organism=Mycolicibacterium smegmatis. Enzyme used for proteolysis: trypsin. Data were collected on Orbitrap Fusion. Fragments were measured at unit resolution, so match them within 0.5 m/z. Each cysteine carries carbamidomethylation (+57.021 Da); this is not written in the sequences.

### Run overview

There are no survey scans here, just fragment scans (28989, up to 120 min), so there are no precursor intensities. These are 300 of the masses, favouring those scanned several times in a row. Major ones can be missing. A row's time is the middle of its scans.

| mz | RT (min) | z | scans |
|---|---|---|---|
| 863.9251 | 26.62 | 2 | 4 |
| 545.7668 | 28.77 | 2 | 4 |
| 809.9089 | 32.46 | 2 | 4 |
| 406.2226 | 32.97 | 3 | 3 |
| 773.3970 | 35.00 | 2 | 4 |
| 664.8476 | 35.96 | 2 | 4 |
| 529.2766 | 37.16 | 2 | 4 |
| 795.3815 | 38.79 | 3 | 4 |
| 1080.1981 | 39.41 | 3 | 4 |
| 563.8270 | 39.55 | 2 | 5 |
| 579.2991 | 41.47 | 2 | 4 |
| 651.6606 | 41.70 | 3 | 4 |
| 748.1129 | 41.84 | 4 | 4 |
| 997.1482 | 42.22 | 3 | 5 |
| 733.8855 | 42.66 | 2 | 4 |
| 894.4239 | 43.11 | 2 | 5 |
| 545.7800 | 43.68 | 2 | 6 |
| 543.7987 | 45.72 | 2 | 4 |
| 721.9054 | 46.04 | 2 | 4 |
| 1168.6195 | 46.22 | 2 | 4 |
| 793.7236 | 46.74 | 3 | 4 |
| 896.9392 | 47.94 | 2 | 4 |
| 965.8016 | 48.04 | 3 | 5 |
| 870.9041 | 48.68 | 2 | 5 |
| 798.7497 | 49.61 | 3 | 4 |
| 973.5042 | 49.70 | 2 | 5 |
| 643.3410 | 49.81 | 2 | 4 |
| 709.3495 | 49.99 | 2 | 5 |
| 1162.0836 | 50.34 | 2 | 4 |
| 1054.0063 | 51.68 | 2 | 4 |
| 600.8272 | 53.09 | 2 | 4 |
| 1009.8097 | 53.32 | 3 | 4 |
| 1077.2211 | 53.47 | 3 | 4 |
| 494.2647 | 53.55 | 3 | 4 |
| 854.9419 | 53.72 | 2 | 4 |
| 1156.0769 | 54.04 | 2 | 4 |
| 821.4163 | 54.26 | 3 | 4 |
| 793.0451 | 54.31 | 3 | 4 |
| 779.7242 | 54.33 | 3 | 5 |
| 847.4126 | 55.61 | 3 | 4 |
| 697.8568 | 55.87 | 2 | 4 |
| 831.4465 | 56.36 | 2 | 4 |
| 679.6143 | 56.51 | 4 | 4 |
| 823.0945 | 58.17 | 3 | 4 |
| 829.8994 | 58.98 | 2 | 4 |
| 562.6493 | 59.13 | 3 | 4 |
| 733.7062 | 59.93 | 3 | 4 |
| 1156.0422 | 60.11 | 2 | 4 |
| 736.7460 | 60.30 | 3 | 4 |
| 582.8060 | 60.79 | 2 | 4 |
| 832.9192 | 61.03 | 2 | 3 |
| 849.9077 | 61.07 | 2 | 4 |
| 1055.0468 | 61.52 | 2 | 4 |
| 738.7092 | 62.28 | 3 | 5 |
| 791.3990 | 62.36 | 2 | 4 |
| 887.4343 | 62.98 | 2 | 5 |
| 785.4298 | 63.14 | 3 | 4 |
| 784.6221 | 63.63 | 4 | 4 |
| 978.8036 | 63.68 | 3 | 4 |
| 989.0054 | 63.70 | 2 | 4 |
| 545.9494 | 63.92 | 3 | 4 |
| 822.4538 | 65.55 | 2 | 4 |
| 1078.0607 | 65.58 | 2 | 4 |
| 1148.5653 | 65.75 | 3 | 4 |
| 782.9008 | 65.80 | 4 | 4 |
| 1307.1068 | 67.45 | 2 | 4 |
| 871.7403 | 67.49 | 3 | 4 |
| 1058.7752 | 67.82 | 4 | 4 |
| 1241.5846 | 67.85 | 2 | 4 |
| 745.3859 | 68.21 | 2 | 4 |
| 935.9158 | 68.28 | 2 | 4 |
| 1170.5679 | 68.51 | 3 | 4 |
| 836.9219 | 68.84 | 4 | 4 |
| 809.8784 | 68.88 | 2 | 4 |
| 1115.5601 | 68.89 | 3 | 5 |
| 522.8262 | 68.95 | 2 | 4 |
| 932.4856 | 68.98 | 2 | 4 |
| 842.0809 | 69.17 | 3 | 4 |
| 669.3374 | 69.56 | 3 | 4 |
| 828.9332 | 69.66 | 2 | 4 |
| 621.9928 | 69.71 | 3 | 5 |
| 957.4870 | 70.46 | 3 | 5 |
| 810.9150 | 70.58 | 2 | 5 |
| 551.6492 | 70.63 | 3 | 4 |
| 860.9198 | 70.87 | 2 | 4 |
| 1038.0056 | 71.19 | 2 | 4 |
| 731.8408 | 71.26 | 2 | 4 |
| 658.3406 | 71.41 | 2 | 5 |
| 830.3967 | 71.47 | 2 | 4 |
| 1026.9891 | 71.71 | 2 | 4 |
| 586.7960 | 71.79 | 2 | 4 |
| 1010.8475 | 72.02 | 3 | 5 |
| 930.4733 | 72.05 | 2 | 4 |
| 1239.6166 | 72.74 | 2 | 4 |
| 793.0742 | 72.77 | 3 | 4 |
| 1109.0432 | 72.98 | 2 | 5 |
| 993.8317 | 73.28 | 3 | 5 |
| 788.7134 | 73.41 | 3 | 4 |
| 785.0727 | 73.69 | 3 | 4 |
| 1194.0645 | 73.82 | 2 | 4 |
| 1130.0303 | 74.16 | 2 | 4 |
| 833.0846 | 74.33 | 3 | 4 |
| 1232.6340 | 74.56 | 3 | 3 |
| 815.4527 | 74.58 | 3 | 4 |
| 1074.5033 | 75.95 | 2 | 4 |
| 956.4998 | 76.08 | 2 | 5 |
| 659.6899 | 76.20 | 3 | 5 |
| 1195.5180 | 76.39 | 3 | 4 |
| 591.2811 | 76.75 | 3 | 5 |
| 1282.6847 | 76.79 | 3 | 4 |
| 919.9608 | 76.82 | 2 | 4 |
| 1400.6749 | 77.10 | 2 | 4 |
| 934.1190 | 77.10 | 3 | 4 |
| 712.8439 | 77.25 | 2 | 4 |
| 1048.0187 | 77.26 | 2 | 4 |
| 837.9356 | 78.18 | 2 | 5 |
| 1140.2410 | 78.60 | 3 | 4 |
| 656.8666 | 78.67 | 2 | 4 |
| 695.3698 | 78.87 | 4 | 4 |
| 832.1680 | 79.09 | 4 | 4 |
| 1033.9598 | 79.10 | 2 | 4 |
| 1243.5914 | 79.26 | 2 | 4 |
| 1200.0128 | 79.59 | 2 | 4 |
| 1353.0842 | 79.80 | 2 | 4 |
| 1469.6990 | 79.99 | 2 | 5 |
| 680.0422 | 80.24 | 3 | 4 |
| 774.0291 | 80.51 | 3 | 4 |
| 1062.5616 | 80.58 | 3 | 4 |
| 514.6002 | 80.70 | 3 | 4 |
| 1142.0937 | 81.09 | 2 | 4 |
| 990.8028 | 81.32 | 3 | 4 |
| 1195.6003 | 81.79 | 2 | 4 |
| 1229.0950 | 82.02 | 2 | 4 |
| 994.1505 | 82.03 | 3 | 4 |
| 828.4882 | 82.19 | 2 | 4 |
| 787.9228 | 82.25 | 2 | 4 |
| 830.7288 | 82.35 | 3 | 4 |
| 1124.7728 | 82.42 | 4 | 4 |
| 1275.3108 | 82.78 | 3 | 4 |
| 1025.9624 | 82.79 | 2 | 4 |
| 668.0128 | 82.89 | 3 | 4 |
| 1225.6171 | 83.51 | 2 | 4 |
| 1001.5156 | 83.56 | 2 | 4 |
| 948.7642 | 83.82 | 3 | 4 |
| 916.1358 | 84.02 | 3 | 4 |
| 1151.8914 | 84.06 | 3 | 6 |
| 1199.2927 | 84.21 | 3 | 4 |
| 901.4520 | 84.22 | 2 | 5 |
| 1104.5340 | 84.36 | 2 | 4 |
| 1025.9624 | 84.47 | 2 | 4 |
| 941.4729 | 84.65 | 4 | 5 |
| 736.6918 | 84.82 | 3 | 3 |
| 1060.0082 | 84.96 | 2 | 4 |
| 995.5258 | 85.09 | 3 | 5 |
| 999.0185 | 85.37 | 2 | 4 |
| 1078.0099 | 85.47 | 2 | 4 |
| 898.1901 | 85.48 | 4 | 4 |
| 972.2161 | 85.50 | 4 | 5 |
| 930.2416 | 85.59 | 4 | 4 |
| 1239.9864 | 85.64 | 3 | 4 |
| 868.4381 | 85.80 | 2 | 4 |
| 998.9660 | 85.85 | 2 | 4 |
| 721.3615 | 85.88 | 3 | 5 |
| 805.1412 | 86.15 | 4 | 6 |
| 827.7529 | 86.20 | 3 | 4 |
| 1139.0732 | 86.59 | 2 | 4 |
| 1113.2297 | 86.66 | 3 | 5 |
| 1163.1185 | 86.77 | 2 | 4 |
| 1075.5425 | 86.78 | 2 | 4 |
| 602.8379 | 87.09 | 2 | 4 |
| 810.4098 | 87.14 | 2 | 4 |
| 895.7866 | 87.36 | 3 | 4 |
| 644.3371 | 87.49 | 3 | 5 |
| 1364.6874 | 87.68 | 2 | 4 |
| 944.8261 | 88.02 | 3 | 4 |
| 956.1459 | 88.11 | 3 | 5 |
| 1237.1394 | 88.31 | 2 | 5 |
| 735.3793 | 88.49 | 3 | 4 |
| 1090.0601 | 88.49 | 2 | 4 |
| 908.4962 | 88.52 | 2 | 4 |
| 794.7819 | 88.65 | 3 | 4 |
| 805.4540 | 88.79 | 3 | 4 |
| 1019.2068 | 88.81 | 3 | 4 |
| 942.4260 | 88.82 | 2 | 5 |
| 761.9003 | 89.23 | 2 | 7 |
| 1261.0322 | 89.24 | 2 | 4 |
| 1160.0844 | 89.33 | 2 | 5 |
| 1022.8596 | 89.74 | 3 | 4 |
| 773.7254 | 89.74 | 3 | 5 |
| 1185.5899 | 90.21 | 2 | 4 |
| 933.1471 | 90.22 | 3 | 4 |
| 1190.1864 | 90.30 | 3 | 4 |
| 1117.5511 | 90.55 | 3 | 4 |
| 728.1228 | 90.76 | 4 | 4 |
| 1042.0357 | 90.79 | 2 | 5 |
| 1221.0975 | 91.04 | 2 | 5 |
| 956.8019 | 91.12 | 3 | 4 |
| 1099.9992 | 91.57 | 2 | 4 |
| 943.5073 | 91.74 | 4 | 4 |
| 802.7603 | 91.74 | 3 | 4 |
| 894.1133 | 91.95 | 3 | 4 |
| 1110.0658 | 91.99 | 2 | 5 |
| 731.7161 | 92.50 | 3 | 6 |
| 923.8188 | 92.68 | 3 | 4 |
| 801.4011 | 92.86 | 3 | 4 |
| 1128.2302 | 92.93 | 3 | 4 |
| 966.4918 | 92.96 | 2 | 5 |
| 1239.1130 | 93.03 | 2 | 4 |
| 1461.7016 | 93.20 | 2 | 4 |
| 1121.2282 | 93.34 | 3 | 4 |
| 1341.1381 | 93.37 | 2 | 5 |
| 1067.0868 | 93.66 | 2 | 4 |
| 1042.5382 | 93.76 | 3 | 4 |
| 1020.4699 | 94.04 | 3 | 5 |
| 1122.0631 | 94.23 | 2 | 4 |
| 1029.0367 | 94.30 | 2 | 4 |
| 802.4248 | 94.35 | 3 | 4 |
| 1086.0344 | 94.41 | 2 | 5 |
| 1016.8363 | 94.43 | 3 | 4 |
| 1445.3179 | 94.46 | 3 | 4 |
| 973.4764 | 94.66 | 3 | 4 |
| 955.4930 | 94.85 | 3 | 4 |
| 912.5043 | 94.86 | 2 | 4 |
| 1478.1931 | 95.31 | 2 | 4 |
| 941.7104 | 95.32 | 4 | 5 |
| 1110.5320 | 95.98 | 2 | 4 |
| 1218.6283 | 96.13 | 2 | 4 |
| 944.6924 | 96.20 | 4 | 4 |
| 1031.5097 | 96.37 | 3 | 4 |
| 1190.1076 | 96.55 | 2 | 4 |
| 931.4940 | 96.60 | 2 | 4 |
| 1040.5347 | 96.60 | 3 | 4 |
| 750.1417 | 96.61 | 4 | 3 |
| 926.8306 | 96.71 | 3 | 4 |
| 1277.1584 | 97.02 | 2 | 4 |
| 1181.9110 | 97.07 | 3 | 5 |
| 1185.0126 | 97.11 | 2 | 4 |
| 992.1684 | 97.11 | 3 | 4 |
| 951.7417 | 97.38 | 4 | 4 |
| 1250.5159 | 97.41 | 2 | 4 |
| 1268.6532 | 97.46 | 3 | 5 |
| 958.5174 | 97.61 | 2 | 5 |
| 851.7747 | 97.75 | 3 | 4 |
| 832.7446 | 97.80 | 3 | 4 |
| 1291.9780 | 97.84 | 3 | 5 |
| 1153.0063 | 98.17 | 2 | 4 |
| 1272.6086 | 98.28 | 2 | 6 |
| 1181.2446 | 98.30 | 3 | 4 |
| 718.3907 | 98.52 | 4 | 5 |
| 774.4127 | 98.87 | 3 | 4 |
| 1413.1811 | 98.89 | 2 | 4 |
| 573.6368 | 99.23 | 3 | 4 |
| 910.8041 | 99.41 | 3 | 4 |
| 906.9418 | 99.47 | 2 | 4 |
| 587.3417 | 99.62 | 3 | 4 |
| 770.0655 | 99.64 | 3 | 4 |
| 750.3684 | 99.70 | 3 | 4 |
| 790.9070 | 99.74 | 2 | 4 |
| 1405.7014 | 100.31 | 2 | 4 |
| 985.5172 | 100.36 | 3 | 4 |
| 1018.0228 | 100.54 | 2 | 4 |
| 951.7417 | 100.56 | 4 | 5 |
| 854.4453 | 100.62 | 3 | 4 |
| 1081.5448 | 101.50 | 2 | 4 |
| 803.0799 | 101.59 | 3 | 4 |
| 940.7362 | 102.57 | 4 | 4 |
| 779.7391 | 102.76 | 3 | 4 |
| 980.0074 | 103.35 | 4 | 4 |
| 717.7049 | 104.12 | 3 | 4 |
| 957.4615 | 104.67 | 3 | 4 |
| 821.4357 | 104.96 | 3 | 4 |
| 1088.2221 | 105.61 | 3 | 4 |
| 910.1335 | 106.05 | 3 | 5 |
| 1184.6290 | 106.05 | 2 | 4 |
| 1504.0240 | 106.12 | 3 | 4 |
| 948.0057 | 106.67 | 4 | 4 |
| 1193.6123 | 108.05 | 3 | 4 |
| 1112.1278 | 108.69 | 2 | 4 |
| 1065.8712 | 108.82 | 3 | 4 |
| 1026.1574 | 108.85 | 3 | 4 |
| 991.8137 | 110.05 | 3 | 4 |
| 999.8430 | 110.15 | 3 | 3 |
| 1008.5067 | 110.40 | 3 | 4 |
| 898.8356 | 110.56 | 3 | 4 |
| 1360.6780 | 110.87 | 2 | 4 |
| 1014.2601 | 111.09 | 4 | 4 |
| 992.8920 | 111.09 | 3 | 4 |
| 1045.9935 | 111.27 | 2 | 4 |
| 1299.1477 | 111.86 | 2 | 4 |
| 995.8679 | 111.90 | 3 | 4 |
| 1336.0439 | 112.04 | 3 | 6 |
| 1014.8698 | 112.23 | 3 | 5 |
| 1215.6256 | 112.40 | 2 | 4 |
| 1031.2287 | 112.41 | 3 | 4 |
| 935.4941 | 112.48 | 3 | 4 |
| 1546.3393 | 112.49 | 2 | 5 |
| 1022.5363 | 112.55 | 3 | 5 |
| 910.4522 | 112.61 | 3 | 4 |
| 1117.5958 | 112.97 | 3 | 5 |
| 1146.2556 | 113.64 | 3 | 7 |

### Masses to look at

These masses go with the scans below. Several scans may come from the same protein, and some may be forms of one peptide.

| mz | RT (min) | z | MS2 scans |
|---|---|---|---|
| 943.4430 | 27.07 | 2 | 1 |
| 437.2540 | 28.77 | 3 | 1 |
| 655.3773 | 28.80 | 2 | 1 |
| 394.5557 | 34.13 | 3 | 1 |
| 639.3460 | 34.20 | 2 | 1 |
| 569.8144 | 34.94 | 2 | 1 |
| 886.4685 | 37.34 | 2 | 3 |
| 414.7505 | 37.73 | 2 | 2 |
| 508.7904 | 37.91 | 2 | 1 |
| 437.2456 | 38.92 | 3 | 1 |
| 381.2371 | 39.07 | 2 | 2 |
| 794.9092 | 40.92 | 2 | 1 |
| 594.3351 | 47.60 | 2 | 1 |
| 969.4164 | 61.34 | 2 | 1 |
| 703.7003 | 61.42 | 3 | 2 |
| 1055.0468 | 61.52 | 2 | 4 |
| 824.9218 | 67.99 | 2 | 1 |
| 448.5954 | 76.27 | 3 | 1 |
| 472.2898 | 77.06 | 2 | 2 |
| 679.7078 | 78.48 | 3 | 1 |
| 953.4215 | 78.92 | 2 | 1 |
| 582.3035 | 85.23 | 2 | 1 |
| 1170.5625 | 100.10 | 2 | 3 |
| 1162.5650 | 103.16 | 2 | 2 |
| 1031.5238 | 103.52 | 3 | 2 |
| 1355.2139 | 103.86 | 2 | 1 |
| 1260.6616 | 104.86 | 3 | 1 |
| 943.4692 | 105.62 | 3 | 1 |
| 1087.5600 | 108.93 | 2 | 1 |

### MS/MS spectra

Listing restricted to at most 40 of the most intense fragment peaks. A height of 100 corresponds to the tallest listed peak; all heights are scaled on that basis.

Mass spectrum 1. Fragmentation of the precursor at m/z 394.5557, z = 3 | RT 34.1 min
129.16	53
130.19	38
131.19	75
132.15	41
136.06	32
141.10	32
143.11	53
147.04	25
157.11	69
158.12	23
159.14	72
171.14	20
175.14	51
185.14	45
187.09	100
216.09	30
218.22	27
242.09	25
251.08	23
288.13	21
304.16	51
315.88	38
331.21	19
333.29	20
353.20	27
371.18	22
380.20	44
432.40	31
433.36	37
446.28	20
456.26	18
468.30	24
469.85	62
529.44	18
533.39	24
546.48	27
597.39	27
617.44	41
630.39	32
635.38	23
Match: LAGETLEHLAK
Probability: 0.99
Source protein: Cyclase/dehydrase (MSMEI_0126, I7FVL6)
Identified fragments: y1-H2O (129.16), y1 (147.04), a2 (157.11), b2 (185.14), y2 (218.22), b3 (242.09), y3 (331.21), y9+++ (333.29), b4-H2O (353.20), b4 (371.18), y4 (468.30), y5 (597.39)

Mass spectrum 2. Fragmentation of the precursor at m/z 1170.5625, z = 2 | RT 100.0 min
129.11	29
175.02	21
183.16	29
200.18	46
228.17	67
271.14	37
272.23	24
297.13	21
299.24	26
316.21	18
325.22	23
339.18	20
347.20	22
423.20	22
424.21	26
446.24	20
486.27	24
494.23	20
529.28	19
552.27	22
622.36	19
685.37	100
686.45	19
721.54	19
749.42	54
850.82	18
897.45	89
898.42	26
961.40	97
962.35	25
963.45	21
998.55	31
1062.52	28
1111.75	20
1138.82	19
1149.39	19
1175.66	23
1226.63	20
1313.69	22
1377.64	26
Match: GVAAQFFEISDLTPDGPTATM(+15.99)R
Probability: 0.98
Source protein: Uncharacterized protein (MSMEI_6244, I7FMW9)
Identified fragments: a2 (129.11), y1 (175.02), a3 (200.18), b3 (228.17), a4 (271.14), b4 (299.24), y3 (423.20), y4 (494.23), b7 (721.54), y7 (749.42), y9 (961.40), y9 isotope (962.35), y10 (1062.52), y11 (1175.66), y13 (1377.64)

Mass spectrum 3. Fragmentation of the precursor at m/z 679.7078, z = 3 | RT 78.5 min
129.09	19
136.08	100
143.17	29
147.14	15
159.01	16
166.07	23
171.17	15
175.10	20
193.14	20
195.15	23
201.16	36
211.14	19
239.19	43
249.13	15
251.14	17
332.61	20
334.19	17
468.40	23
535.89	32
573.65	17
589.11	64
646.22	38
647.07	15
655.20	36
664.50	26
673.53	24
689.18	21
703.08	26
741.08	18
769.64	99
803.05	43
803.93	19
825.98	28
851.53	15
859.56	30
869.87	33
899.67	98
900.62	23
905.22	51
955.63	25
Match: EVASLGGDVSALLPSPVNRR
Probability: 0.90
Source protein: Phosphopantetheine adenylyltransferase (coaD, A0QV16)
Identified fragments: y2++ (166.07), y1 (175.10), a2 (201.16), b2-H2O (211.14), y12++ or b14++ (655.20), y14++ (741.08), y15++ (769.64), y16++ (825.98), y17++ (869.87), y18++ (905.22)

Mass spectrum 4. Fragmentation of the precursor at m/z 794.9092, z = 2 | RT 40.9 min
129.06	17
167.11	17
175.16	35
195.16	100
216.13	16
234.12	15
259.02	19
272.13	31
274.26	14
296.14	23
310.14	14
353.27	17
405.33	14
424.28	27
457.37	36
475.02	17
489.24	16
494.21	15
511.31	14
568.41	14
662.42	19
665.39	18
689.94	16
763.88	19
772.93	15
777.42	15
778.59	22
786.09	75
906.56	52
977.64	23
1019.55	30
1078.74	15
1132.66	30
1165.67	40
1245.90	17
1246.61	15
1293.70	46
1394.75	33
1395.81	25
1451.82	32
Match: HGTGASTALMTATLTR
Probability: 0.99
Source protein: GCN5-related N-acetyltransferase (MSMEI_2720, I7FKA4)
Identified fragments: a2 (167.11), y1 (175.16), b2 (195.16), b3 (296.14), b4 (353.27), b5 (424.28), y9++ (489.24), b6-NH3 (494.21), b6 (511.31), y6 (662.42), b8-H2O (665.39), parent-H2O++ (786.09), y8 (906.56), y9 (977.64), y10 (1078.74), y11 (1165.67), y13 (1293.70), y14 (1394.75), y14 isotope (1395.81), y15 (1451.82)

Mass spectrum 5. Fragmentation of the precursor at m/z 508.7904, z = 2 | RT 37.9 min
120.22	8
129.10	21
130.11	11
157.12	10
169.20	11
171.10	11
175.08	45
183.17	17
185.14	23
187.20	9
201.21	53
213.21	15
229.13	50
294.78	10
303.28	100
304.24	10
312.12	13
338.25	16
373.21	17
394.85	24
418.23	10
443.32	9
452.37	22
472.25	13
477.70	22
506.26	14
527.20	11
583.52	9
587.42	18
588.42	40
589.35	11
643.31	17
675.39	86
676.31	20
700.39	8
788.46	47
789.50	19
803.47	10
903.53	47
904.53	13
Match: IDLSGLDKR
Probability: 0.99
Source protein: Glycerate kinase (MSMEG_2528, A0QVC7)
Identified fragments: y1-H2O (157.12), y1 (175.08), a2 (201.21), b2 (229.13), y5++ (294.78), y2 (303.28), y6++ (338.25), y7++ (394.85), y3 (418.23), y8++ (452.37), y5 (588.42), y5 isotope (589.35), y6 (675.39), y6 isotope (676.31), y7 (788.46), y7 isotope (789.50), y8 (903.53), y8 isotope (904.53)

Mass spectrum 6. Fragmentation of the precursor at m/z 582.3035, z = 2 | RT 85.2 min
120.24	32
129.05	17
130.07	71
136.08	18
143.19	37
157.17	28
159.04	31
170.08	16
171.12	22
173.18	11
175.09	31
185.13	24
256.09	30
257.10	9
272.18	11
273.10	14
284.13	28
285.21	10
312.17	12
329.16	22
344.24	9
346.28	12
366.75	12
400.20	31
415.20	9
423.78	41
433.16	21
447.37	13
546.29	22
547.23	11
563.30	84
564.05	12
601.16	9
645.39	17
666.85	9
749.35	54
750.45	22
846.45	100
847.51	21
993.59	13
Match: GIFPWYAPGR
Probability: 0.99
Source protein: Uncharacterized protein (MSMEI_6244, I7FMW9)
Identified fragments: imm F (120.24), imm Y (136.08), a2 (143.19), y1-H2O (157.17), imm W (159.04), b2 (171.12), y1 (175.09), y3-NH3 (312.17), y3 (329.16), y4 (400.20), b4 (415.20), y7++ (423.78), y5-NH3 (546.29), y5 (563.30), b5 (601.16), y6 (749.35), y6 isotope (750.45), y7 (846.45), y7 isotope (847.51), y8 (993.59)

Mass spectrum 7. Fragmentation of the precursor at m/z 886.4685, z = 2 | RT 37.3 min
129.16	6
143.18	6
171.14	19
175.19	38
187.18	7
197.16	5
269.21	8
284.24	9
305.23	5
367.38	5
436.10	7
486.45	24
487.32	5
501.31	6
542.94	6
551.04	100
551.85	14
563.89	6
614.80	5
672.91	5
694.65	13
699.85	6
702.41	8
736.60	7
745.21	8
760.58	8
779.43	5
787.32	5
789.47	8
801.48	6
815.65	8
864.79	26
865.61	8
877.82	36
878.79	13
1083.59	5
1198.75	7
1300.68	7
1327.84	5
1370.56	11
Match: VALTATDERIQQAAER
Probability: 0.99
Source protein: Aminotransferase (MSMEG_5121, A0R2I0)
Identified fragments: a2 (143.18), b2 (171.14), y1 (175.19), b3 (284.24), b4-H2O (367.38), y8++ (486.45), y9++ (551.04), y12++ (694.65), y6 (702.41), y13++ (745.21), b8 (801.48), y7 (815.65), parent-H2O++ (877.82), y9-NH3 (1083.59), b11 (1198.75)

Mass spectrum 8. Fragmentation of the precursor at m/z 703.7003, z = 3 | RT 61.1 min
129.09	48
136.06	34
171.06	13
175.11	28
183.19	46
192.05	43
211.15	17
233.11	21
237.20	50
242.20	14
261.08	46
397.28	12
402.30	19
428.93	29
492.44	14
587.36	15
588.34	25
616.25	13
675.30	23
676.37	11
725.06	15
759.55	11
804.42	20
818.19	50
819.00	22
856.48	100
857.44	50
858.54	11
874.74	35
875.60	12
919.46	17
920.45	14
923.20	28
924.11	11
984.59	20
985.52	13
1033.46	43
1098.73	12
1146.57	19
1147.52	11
Match: YTPLGESTYLKPGDEAIVR
Probability: 0.99
Source protein: Uncharacterized protein (MSMEI_6244, I7FMW9)
Identified fragments: imm Y (136.06), y1 (175.11), a2 (237.20), y8++ (428.93), y5 (587.36), y13++ (725.06), y7 (759.55), y15++ (818.19), y8 (856.48), y8 isotope (857.44), y16++ (874.74), y17++ (923.20), y9 (984.59), y9 isotope (985.52)

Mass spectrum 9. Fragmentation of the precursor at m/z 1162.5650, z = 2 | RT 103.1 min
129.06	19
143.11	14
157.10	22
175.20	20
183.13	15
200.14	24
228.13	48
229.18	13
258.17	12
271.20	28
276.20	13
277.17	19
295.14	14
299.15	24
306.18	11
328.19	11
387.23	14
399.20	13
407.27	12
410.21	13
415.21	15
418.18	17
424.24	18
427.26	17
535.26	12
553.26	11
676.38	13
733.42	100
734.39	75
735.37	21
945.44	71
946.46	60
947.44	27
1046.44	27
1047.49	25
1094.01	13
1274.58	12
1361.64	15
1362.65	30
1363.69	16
Against scan 2, this peptide measures about 15.99 Da lighter. Shared peaks include that scan's b3, b4 and y1. Moved by the same mass: that scan's y3 to 407.27, y7 to 733.42, y9 to 945.44, y10 to 1046.44, y13 to 1361.64.
Match: GVAAQFFEISDLTPDGPTATMR
Probability: 0.99
Source protein: Uncharacterized protein (MSMEI_6244, I7FMW9)
Identified fragments: a2 (129.06), b2 (157.10), y1 (175.20), a3 (200.14), b3 (228.13), a4 (271.20), b4 (299.15), y2 (306.18), a5 (399.20), y3 (407.27), b5-NH3 (410.21), b5 (427.26), y6 (676.38), y7 (733.42), y9 (945.44), y10 (1046.44), y12 (1274.58), y13 (1361.64), b13-NH3 (1362.65), b13-NH3 isotope (1363.69)

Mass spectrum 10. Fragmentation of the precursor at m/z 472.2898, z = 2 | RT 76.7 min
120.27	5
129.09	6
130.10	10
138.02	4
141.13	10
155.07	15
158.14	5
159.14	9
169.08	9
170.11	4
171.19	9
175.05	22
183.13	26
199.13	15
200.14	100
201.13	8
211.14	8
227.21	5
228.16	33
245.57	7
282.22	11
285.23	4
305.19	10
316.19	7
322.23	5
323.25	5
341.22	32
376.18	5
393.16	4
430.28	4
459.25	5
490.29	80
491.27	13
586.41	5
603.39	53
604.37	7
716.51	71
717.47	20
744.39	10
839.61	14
Match: NLLLPAFR
Probability: 0.99
Source protein: Aminotransferase (MSMEG_5121, A0R2I0)
Identified fragments: y1-NH3 (158.14), y1 (175.05), a2 (200.14), b2-NH3 (211.14), b2 (228.16), y4++ (245.57), y2-NH3 (305.19), y2 (322.23), b3-H2O (323.25), b3 (341.22), y3-NH3 (376.18), y3 (393.16), y4 (490.29), y4 isotope (491.27), y5-NH3 (586.41), y5 (603.39), y6 (716.51), y6 isotope (717.47)

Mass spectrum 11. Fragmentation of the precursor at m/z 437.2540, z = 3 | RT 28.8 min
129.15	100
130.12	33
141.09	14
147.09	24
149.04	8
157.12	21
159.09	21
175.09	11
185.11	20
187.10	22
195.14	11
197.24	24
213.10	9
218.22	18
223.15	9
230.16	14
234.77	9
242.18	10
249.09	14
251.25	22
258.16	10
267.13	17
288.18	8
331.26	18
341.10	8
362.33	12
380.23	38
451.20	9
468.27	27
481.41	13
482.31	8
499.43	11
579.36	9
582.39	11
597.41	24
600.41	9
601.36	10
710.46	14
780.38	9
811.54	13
Compared with scan 1, the neutral mass is about 128.09 Da heavier. Shared peaks include that scan's y1, y2, y3, y4 and y5.
Match: KLAGETLEHLAK
Probability: 0.99
Source protein: Cyclase/dehydrase (MSMEI_0126, I7FVL6)
Identified fragments: y1-H2O (129.15), y1 (147.09), b3++ (157.12), y2 (218.22), y4++ (234.77), b2 (242.18), y3 (331.26), y4 (468.27), b9-H2O++ or b5-H2O (481.41), y9++ or b5 (499.43), y5-H2O (579.36), y5 (597.41), b6 (600.41), y6 (710.46), y7 (811.54)

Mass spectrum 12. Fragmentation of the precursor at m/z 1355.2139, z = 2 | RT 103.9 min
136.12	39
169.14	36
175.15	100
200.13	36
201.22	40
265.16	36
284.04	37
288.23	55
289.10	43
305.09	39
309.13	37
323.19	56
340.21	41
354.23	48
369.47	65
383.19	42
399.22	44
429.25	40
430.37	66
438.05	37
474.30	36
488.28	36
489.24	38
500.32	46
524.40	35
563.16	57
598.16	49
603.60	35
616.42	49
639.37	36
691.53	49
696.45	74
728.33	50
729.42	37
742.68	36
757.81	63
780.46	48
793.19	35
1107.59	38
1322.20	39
Match: ADSLTQIGPQVPALIYLNSPSNPTGR
Probability: 0.60
Source protein: Aminotransferase (MSMEG_5121, A0R2I0), if the peptide is right
Identified fragments: imm Y (136.12), b2-H2O (169.14), y1 (175.15), y4 (430.37), b5 (488.28), b6 (616.42), y7 (728.33)

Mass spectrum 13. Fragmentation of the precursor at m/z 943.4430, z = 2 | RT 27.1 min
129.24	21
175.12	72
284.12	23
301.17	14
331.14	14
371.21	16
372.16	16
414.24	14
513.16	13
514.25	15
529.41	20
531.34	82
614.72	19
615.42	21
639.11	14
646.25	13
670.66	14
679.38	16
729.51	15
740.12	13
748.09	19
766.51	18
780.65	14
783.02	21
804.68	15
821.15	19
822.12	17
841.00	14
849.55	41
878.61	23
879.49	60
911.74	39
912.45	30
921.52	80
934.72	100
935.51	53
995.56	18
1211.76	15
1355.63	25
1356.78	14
Match: TSGPWESEQTHDSLRR
Probability: 0.99
Source protein: Nucleoside triphosphate pyrophosphohydrolase (mazG, A0R3C4)
Identified fragments: y1 (175.12), y2 (331.14), y4-NH3 (514.25), b5 (529.41), y4 (531.34), y10++ (614.72), y5 (646.25), y11++ (679.38), y6-NH3 (766.51), y13++ (821.15), y14++ (849.55), parent-H2O++ (934.72), y8-NH3 (995.56), b12 (1355.63), b12 isotope (1356.78)

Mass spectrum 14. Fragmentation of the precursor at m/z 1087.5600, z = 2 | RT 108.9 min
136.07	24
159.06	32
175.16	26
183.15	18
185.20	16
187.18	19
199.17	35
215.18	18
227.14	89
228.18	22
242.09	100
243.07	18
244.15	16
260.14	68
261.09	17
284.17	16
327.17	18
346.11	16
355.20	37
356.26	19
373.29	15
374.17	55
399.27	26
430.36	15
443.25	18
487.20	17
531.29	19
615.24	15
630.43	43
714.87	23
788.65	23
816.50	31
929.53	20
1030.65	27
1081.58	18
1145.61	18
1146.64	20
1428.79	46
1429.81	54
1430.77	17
Match: SATLPEFPWDTLADVTALAR
Probability: 0.99
Source protein: Aminotransferase (MSMEG_5121, A0R2I0)
Identified fragments: y1 (175.16), b3-H2O (242.09), b3 (260.14), b4-H2O (355.20), b4 (373.29), y4 (430.36), y5 (531.29), y6 (630.43), y13++ (714.87), y14++ (788.65), y8 (816.50), y9 (929.53), y10 (1030.65), y11 (1145.61), y13 (1428.79), b13 (1429.81), b13 isotope (1430.77)

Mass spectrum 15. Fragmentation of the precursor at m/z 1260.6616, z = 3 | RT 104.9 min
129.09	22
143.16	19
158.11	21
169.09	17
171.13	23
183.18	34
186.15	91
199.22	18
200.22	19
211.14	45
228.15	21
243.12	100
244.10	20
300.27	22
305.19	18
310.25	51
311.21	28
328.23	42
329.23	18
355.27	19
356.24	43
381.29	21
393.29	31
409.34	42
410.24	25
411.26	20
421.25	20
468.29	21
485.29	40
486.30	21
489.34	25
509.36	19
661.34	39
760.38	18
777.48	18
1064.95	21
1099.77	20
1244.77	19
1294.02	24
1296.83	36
Match: NAGIEPLVVVSDVDEDAIIAAHPSAPPDQVVTALASAK
Probability: 0.90
Source protein: Nucleoside triphosphate pyrophosphatase (MSMEG_1811, A0QTE5)
Identified fragments: y1-H2O (129.09), a2 (158.11), b2-NH3 (169.09), b2 (186.15), y2-H2O (200.22), b3 (243.12), y3 (305.19), a4 (328.23), b4 (356.24), b5-NH3 (468.29), b5 (485.29), y5 (489.34), y7 (661.34), y8 (760.38), b8-NH3 (777.48), y22++ (1064.95), y26++ (1294.02), y13 (1296.83)

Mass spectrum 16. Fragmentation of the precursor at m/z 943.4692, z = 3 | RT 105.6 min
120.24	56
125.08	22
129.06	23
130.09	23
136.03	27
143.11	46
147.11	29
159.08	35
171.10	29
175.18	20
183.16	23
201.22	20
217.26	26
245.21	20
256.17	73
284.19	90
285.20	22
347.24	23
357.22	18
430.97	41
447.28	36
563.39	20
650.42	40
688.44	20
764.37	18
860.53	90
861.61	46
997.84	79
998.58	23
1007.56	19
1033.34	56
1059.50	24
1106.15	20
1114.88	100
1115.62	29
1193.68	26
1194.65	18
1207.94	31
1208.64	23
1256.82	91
Match: GIFPWYAPGRDDFLGEFPLSSESIK
Probability: 0.99
Source protein: Uncharacterized protein (MSMEI_6244, I7FMW9)
Identified fragments: imm F (120.24), y1-H2O (129.06), imm Y (136.03), a2 (143.11), y1 (147.11), imm W (159.08), b2 (171.10), y3 (347.24), y8++ (430.97), y5 (563.39), y6 (650.42), b12++ (688.44), b6 (764.37), y8 (860.53), y8 isotope (861.61), y18++ (997.84), y9 (1007.56), y19++ or b18++ (1033.34), y20++ (1114.88), y11 (1193.68), y11 isotope (1194.65), y21++ (1207.94)

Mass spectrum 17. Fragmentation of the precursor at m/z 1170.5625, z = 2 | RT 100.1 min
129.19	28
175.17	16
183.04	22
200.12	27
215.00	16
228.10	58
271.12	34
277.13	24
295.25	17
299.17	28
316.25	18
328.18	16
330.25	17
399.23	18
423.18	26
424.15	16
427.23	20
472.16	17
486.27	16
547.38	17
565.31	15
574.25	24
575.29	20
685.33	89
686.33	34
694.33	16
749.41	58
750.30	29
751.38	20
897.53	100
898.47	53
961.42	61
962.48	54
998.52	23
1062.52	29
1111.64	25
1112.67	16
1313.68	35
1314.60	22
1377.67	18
The same precursor as scan 2 and at about the same time. Shared peaks include scan 2's b3, b4, y1, y3, y7, y9, y10 and y13.
Match: GVAAQFFEISDLTPDGPTATM(+15.99)R
Probability: 0.90
Source protein: Uncharacterized protein (MSMEI_6244, I7FMW9)
Identified fragments: a2 (129.19), y1 (175.17), a3 (200.12), b3 (228.10), a4 (271.12), b4 (299.17), a5 (399.23), y3 (423.18), b5 (427.23), b6 (574.25), y7 (749.41), y7 isotope (750.30), y9 (961.42), y10 (1062.52), y13 (1377.67)

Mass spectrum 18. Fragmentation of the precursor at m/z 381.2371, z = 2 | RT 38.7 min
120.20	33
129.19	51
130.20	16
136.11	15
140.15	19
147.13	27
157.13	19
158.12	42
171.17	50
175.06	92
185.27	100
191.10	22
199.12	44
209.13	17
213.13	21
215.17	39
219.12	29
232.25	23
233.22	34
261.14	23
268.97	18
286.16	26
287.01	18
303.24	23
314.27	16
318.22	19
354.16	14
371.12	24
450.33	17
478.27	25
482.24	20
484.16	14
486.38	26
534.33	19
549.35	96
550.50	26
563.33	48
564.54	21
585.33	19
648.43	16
Match: VVIFAGR
Probability: 0.99
Source protein: Glycerate kinase (MSMEG_2528, A0QVC7)
Identified fragments: imm F (120.20), y1-H2O (157.13), a2 (171.17), y1 (175.06), b2 (199.12), y2 (232.25), y3-NH3 (286.16), y3 (303.24), y4 (450.33), y5 (563.33)

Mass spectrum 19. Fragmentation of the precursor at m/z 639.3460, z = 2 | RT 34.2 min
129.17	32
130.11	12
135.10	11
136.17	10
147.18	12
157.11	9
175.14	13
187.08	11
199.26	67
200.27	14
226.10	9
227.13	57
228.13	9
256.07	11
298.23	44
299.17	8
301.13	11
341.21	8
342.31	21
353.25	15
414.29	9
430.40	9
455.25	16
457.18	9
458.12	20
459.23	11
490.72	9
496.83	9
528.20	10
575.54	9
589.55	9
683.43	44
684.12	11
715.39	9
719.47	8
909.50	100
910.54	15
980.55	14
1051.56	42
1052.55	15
Match: LIAAPEPQPGER
Probability: 0.99
Source protein: Nucleoside triphosphate pyrophosphohydrolase (mazG, A0R3C4)
Identified fragments: y1-H2O (157.11), y1 (175.14), a2 (199.26), b2 (227.13), b3 (298.23), a4 (341.21), y6++ (342.31), y8++ (455.25), y9++ (490.72), y6 (683.43), y8 (909.50), y8 isotope (910.54), y9 (980.55), y10 (1051.56), y10 isotope (1052.55)

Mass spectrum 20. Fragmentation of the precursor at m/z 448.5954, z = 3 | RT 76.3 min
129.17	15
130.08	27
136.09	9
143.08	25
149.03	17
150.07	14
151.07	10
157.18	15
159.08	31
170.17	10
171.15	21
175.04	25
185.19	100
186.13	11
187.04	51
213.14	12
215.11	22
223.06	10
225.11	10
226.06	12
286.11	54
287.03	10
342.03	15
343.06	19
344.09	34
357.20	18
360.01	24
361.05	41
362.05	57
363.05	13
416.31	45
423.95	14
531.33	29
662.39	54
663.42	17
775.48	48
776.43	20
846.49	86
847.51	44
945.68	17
Match: LVDAVALMDKLR
Probability: 0.99
Source protein: Nucleoside triphosphate pyrophosphohydrolase (mazG, A0R3C4)
Identified fragments: y1-H2O (157.18), y1 (175.04), a2 (185.19), b2 (213.14), b7++ (342.03), y3 (416.31), y7++ (423.95), y4 (531.33), y5 (662.39), y5 isotope (663.42), y6 (775.48), y6 isotope (776.43), y7 (846.49), y7 isotope (847.51), y8 (945.68)

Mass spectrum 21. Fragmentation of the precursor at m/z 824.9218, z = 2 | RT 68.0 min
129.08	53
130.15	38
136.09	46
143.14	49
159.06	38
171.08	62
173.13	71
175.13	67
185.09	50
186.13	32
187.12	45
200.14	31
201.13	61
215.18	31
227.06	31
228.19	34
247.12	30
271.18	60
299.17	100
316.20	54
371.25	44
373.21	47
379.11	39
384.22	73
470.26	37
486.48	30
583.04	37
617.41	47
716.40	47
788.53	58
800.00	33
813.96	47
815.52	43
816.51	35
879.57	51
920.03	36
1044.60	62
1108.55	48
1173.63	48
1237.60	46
Match: LGAGIENDYVM(+15.99)VRPV
Probability: 0.99
Source protein: GCN5-related N-acetyltransferase (MSMEI_2720, I7FKA4)
Identified fragments: imm Y (136.09), a2 (143.14), b2 (171.08), y2 (215.18), a4 (271.18), b4 (299.17), y3 (371.25), a5 (384.22), y4 (470.26), y5 (617.41), y6 (716.40), y7 (879.57), y9 (1108.55), y10 (1237.60)

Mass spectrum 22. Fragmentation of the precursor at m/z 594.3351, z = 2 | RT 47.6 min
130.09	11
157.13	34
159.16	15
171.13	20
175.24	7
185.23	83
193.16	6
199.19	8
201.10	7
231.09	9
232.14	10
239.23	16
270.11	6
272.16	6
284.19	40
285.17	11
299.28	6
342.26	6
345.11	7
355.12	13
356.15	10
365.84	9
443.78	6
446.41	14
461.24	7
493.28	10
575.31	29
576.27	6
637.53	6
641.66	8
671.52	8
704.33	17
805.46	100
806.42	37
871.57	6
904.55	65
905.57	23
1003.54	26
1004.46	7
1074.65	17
Match: LAVVTEETLGR
Probability: 0.99
Source protein: Glycerate kinase (MSMEG_2528, A0QVC7)
Identified fragments: a2 (157.13), y1 (175.24), b2 (185.23), y2 (232.14), b3 (284.19), y3 (345.11), y8-H2O++ (443.78), y4 (446.41), y9-H2O++ (493.28), y5 (575.31), y5 isotope (576.27), y6 (704.33), y7 (805.46), y7 isotope (806.42), y8 (904.55), y8 isotope (905.57), y9 (1003.54), y9 isotope (1004.46), y10 (1074.65)

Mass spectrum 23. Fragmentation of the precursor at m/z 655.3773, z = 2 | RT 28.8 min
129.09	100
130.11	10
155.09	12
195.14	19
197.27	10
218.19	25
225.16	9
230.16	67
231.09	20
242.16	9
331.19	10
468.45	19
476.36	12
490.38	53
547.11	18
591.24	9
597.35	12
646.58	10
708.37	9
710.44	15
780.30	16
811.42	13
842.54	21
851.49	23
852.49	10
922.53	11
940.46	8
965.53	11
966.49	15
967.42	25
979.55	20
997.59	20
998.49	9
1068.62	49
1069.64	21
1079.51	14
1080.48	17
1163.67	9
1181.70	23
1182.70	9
Same neutral mass as scan 11, at another charge and at about the same time. The peaks in common include scan 11's b2, y2, y3, y4, y5, y6 and y7.
Match: KLAGETLEHLAK
Probability: 0.99
Source protein: Cyclase/dehydrase (MSMEI_0126, I7FVL6)
Identified fragments: y1-H2O (129.09), y2 (218.19), b2-NH3 (225.16), b2 (242.16), y3 (331.19), y4 (468.45), b9++ or y9-H2O++ (490.38), y5 (597.35), parent-H2O++ (646.58), y6 (710.44), y7 (811.42), b8 (842.54), y8-H2O (922.53), y8 (940.46), b9 (979.55), y9 (997.59), y9 isotope (998.49), y10 (1068.62), y10 isotope (1069.64), b11 (1163.67), y11 (1181.70), y11 isotope (1182.70)

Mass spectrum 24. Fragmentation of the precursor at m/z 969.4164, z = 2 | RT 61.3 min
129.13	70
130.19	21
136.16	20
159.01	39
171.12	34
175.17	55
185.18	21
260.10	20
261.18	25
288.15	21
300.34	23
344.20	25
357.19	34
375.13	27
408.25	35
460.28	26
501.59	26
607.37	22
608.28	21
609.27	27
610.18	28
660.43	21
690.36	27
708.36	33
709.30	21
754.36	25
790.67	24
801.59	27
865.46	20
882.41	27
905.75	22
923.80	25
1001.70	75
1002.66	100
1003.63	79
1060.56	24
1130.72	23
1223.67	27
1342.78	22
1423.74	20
Match: TGTDFEYELQM(+15.99)AQM(+15.99)NK
Probability: 0.99
Source protein: Phosphopantetheine adenylyltransferase (coaD, A0QV16)
Identified fragments: y1-H2O (129.13), imm Y (136.16), b2 (159.01), b3 (260.10), y2 (261.18), b4-H2O (357.19), b4 (375.13), y3 (408.25), y5 (607.37), y6 (754.36), y7-NH3 (865.46), y7 (882.41)

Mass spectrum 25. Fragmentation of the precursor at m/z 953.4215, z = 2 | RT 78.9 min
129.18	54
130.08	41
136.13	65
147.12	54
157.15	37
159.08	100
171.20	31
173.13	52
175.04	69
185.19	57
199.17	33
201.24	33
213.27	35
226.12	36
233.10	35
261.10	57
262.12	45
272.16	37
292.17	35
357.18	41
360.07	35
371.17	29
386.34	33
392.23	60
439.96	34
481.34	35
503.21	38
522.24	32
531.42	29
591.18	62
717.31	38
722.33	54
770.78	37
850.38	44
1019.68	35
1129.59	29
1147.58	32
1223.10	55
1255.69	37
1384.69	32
Relative to scan 24, the neutral mass is about 31.99 Da lighter. Shared peaks include that scan's b2 and y2. Shifted by that mass: scan 24's y6 to 722.33, y7 to 850.38.
Match: TGTDFEYELQMAQMNK
Probability: 0.99
Source protein: Phosphopantetheine adenylyltransferase (coaD, A0QV16)
Identified fragments: y1-H2O (129.18), imm Y (136.13), y1 (147.12), b2 (159.08), y2 (261.10), b4-H2O (357.18), y3 (392.23), b5 (522.24), y5 (591.18), y6 (722.33), y7 (850.38), y10 (1255.69), y11 (1384.69)

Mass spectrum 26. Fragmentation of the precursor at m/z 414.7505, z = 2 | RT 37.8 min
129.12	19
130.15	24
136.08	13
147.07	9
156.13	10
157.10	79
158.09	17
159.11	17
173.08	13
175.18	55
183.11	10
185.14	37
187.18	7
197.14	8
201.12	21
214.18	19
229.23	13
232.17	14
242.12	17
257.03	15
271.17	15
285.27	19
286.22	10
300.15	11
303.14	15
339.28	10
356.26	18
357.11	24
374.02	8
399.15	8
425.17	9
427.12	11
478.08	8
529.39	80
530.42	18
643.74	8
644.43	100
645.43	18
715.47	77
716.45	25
Match: LADIQIR
Probability: 0.95
Source protein: Glycerate kinase (MSMEG_2528, A0QVC7)
Identified fragments: a2 (157.10), y1 (175.18), b2 (185.14), b3 (300.15), y4 (529.39), y4 isotope (530.42), y5 (644.43), y5 isotope (645.43), y6 (715.47), y6 isotope (716.45)

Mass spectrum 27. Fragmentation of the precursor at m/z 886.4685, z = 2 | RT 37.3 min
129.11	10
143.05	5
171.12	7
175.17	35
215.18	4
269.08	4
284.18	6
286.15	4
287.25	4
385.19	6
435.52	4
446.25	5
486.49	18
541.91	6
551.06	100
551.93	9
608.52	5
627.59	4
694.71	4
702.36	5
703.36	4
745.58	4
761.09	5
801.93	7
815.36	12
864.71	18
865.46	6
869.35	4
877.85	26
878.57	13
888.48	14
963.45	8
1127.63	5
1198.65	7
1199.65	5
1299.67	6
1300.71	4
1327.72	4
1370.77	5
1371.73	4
Same precursor as scan 7 and at about the same time. Recurring here: that scan's b2, b3, b11, y1, y6, y7, y8++ and y9++.
Match: VALTATDERIQQAAER
Probability: 0.99
Source protein: Aminotransferase (MSMEG_5121, A0R2I0)
Identified fragments: a2 (143.05), b2 (171.12), y1 (175.17), b3 (284.18), y2-H2O (286.15), b4 (385.19), y4 (446.25), y8++ (486.49), y9-H2O++ (541.91), y9++ (551.06), y10++ (608.52), y6 (702.36), y7 (815.36), b11 (1198.65), b11 isotope (1199.65), y11-NH3 (1299.67), y11-NH3 isotope (1300.71), y12-NH3 (1370.77), y12-NH3 isotope (1371.73)

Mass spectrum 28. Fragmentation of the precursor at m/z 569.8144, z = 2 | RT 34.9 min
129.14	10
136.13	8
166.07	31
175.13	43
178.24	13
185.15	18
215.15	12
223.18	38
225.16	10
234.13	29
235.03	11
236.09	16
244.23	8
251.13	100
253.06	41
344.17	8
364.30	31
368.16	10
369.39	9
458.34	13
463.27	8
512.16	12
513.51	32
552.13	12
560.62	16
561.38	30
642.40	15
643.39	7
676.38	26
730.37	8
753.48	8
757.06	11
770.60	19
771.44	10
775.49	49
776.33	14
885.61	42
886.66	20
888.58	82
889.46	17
Match: LHLVDTVADR
Probability: 0.99
Source protein: 6-phosphogluconate dehydrogenase NAD-binding (3-hydroxyisobutyrate dehydrogenase) (MSMEI_4024, I7G4F3)
Identified fragments: y1 (175.13), a2 (223.18), b2 (251.13), y3-NH3 (344.17), b3 (364.30), b4 (463.27), y9++ (513.51), y5 (561.38), y6 (676.38), y7 (775.49), y7 isotope (776.33), y8 (888.58), y8 isotope (889.46)

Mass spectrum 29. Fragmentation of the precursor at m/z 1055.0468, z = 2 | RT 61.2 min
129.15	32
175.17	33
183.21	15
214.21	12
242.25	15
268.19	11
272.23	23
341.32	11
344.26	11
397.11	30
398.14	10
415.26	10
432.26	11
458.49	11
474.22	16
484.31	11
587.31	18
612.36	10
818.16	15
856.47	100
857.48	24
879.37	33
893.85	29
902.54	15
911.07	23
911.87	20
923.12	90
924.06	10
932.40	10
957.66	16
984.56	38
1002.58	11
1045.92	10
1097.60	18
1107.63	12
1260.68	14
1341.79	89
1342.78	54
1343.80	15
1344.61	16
The same neutral mass as scan 8, at another charge and at about the same time. Shared peaks include scan 8's y1, y5, y8, y9, y15++ and y17++.
Match: YTPLGESTYLKPGDEAIVR
Probability: 0.99
Source protein: Uncharacterized protein (MSMEI_6244, I7FMW9)
Identified fragments: y1 (175.17), b3-H2O (344.26), y4 (458.49), y5 (587.31), y15++ (818.16), y8 (856.47), y8 isotope (857.48), y17++ (923.12), y9 (984.56), parent-H2O++ (1045.92), y10 (1097.60), b10-H2O (1107.63), y11 (1260.68)

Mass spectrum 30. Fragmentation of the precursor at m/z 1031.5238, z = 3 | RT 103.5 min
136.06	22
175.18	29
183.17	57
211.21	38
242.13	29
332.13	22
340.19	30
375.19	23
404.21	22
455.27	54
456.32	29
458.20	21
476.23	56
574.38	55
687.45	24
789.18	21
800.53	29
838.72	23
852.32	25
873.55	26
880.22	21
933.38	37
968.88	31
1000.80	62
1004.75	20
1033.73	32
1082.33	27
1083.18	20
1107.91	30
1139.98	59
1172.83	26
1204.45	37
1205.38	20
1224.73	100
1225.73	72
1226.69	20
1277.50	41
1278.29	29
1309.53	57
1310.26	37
Match: GSDDTPLEDVGALM(+15.99)VASGHPEVVLIGIGATR
Probability: 0.90
Source protein: Uncharacterized protein (MSMEI_6244, I7FMW9)
Identified fragments: y1 (175.18), b3-H2O (242.13), b4 (375.19), y4 (404.21), b5-H2O (458.20), b5 (476.23), y6 (574.38), y7 (687.45), y16++ (789.18), y8 (800.53), y17++ (838.72), y26+++ (873.55), y19++ (968.88), y22++ (1082.33), y23++ (1139.98), y24++ (1204.45), y12 (1224.73), y12 isotope (1225.73), y26++ (1309.53)

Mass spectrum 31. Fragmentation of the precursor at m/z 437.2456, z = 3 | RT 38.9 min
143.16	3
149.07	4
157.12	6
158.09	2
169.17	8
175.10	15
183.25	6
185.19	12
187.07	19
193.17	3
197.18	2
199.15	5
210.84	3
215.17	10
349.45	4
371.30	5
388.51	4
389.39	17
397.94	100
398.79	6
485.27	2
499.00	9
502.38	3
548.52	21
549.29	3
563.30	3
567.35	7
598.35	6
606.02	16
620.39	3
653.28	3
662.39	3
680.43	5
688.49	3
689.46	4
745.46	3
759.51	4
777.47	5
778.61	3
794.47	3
Match: VDVSDPLGRPVR
Probability: 0.99
Source protein: Glycerate kinase (MSMEG_2528, A0QVC7)
Identified fragments: y1-H2O (157.12), y1 (175.10), a2 (187.07), b2-H2O (197.18), b2 (215.17), y6++ (349.45), y3 (371.30), y7++ (397.94), y9++ (499.00), y10++ (548.52), y5-NH3 (567.35), y11++ (606.02), y7 (794.47)

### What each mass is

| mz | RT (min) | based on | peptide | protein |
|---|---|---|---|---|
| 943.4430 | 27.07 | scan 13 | TSGPWESEQTHDSLRR | mazG |
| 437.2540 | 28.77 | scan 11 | KLAGETLEHLAK | Cyclase/dehydrase (I7FVL6) |
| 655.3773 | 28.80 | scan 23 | KLAGETLEHLAK | Cyclase/dehydrase (I7FVL6) |
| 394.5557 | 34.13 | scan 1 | LAGETLEHLAK | Cyclase/dehydrase (I7FVL6) |
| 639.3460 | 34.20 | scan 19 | LIAAPEPQPGER | mazG |
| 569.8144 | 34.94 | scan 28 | LHLVDTVADR | 6-phosphogluconate dehydrogenase NAD-binding (3-hydroxyisobutyrate dehydrogenase) (I7G4F3) |
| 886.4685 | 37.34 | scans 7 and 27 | VALTATDERIQQAAER | Aminotransferase (A0R2I0) |
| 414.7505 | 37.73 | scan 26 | LADIQIR | Glycerate kinase (A0QVC7) |
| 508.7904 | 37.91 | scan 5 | IDLSGLDKR | Glycerate kinase (A0QVC7) |
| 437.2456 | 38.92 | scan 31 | VDVSDPLGRPVR | Glycerate kinase (A0QVC7) |
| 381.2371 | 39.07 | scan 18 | VVIFAGR | Glycerate kinase (A0QVC7) |
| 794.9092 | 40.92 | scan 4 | HGTGASTALMTATLTR | GCN5-related N-acetyltransferase (I7FKA4) |
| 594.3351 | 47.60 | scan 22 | LAVVTEETLGR | Glycerate kinase (A0QVC7) |
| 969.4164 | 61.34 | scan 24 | TGTDFEYELQM(+15.99)AQM(+15.99)NK | coaD |
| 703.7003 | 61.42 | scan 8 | YTPLGESTYLKPGDEAIVR | Uncharacterized protein (I7FMW9) |
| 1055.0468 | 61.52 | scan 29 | YTPLGESTYLKPGDEAIVR | Uncharacterized protein (I7FMW9) |
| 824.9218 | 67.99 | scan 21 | LGAGIENDYVM(+15.99)VRPV | GCN5-related N-acetyltransferase (I7FKA4) |
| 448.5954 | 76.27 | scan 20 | LVDAVALMDKLR | mazG |
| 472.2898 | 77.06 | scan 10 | NLLLPAFR | Aminotransferase (A0R2I0) |
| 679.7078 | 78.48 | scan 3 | EVASLGGDVSALLPSPVNRR | coaD |
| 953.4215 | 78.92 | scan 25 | TGTDFEYELQMAQMNK | coaD |
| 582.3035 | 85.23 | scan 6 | GIFPWYAPGR | Uncharacterized protein (I7FMW9) |
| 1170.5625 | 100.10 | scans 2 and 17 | GVAAQFFEISDLTPDGPTATM(+15.99)R | Uncharacterized protein (I7FMW9) |
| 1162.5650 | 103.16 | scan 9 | GVAAQFFEISDLTPDGPTATMR | Uncharacterized protein (I7FMW9) |
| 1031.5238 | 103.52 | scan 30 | GSDDTPLEDVGALM(+15.99)VASGHPEVVLIGIGATR | Uncharacterized protein (I7FMW9) |
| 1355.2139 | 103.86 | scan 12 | ADSLTQIGPQVPALIYLNSPSNPTGR (uncertain) | Aminotransferase (A0R2I0), if the peptide is right |
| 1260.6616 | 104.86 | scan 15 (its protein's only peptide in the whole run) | NAGIEPLVVVSDVDEDAIIAAHPSAPPDQVVTALASAK | MSMEG_1811 (rests on one peptide) |
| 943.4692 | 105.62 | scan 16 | GIFPWYAPGRDDFLGEFPLSSESIK | Uncharacterized protein (I7FMW9) |
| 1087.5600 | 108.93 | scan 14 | SATLPEFPWDTLADVTALAR | Aminotransferase (A0R2I0) |

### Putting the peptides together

- Scans 1, 11 and 23: 2 peptides of Cyclase/dehydrase (MSMEI_0126, I7FVL6). These scans cover residues 124-135 of its 147 residues.
- Scans 2, 6, 8, 9, 16, 17, 29 and 30: 5 peptides of Uncharacterized protein (MSMEI_6244, I7FMW9). These scans cover residues 46-70, 139-160 and 204-253 of its 272 residues.
- Scans 3, 24 and 25: 2 peptides of Phosphopantetheine adenylyltransferase (coaD, A0QV16). These scans cover residues 91-106 and 132-151 of its 158 residues.
- Scans 4 and 21: 2 peptides of GCN5-related N-acetyltransferase (MSMEI_2720, I7FKA4). These scans cover residues 108-123 and 162-176 of its 176 residues.
- Scans 5, 18, 22, 26 and 31: 5 peptides of Glycerate kinase (MSMEG_2528, A0QVC7). These scans cover residues 63-74, 174-189, 229-239 and 319-325 of its 374 residues.
- Scans 7, 10, 14 and 27: 3 peptides of Aminotransferase (MSMEG_5121, A0R2I0). These scans cover residues 7-26, 289-296 and 349-364 of its 367 residues. Scan 12 may belong here too.
- Scans 13, 19 and 20: 3 peptides of Nucleoside triphosphate pyrophosphohydrolase (mazG, A0R3C4). These scans cover residues 75-114 of its 324 residues.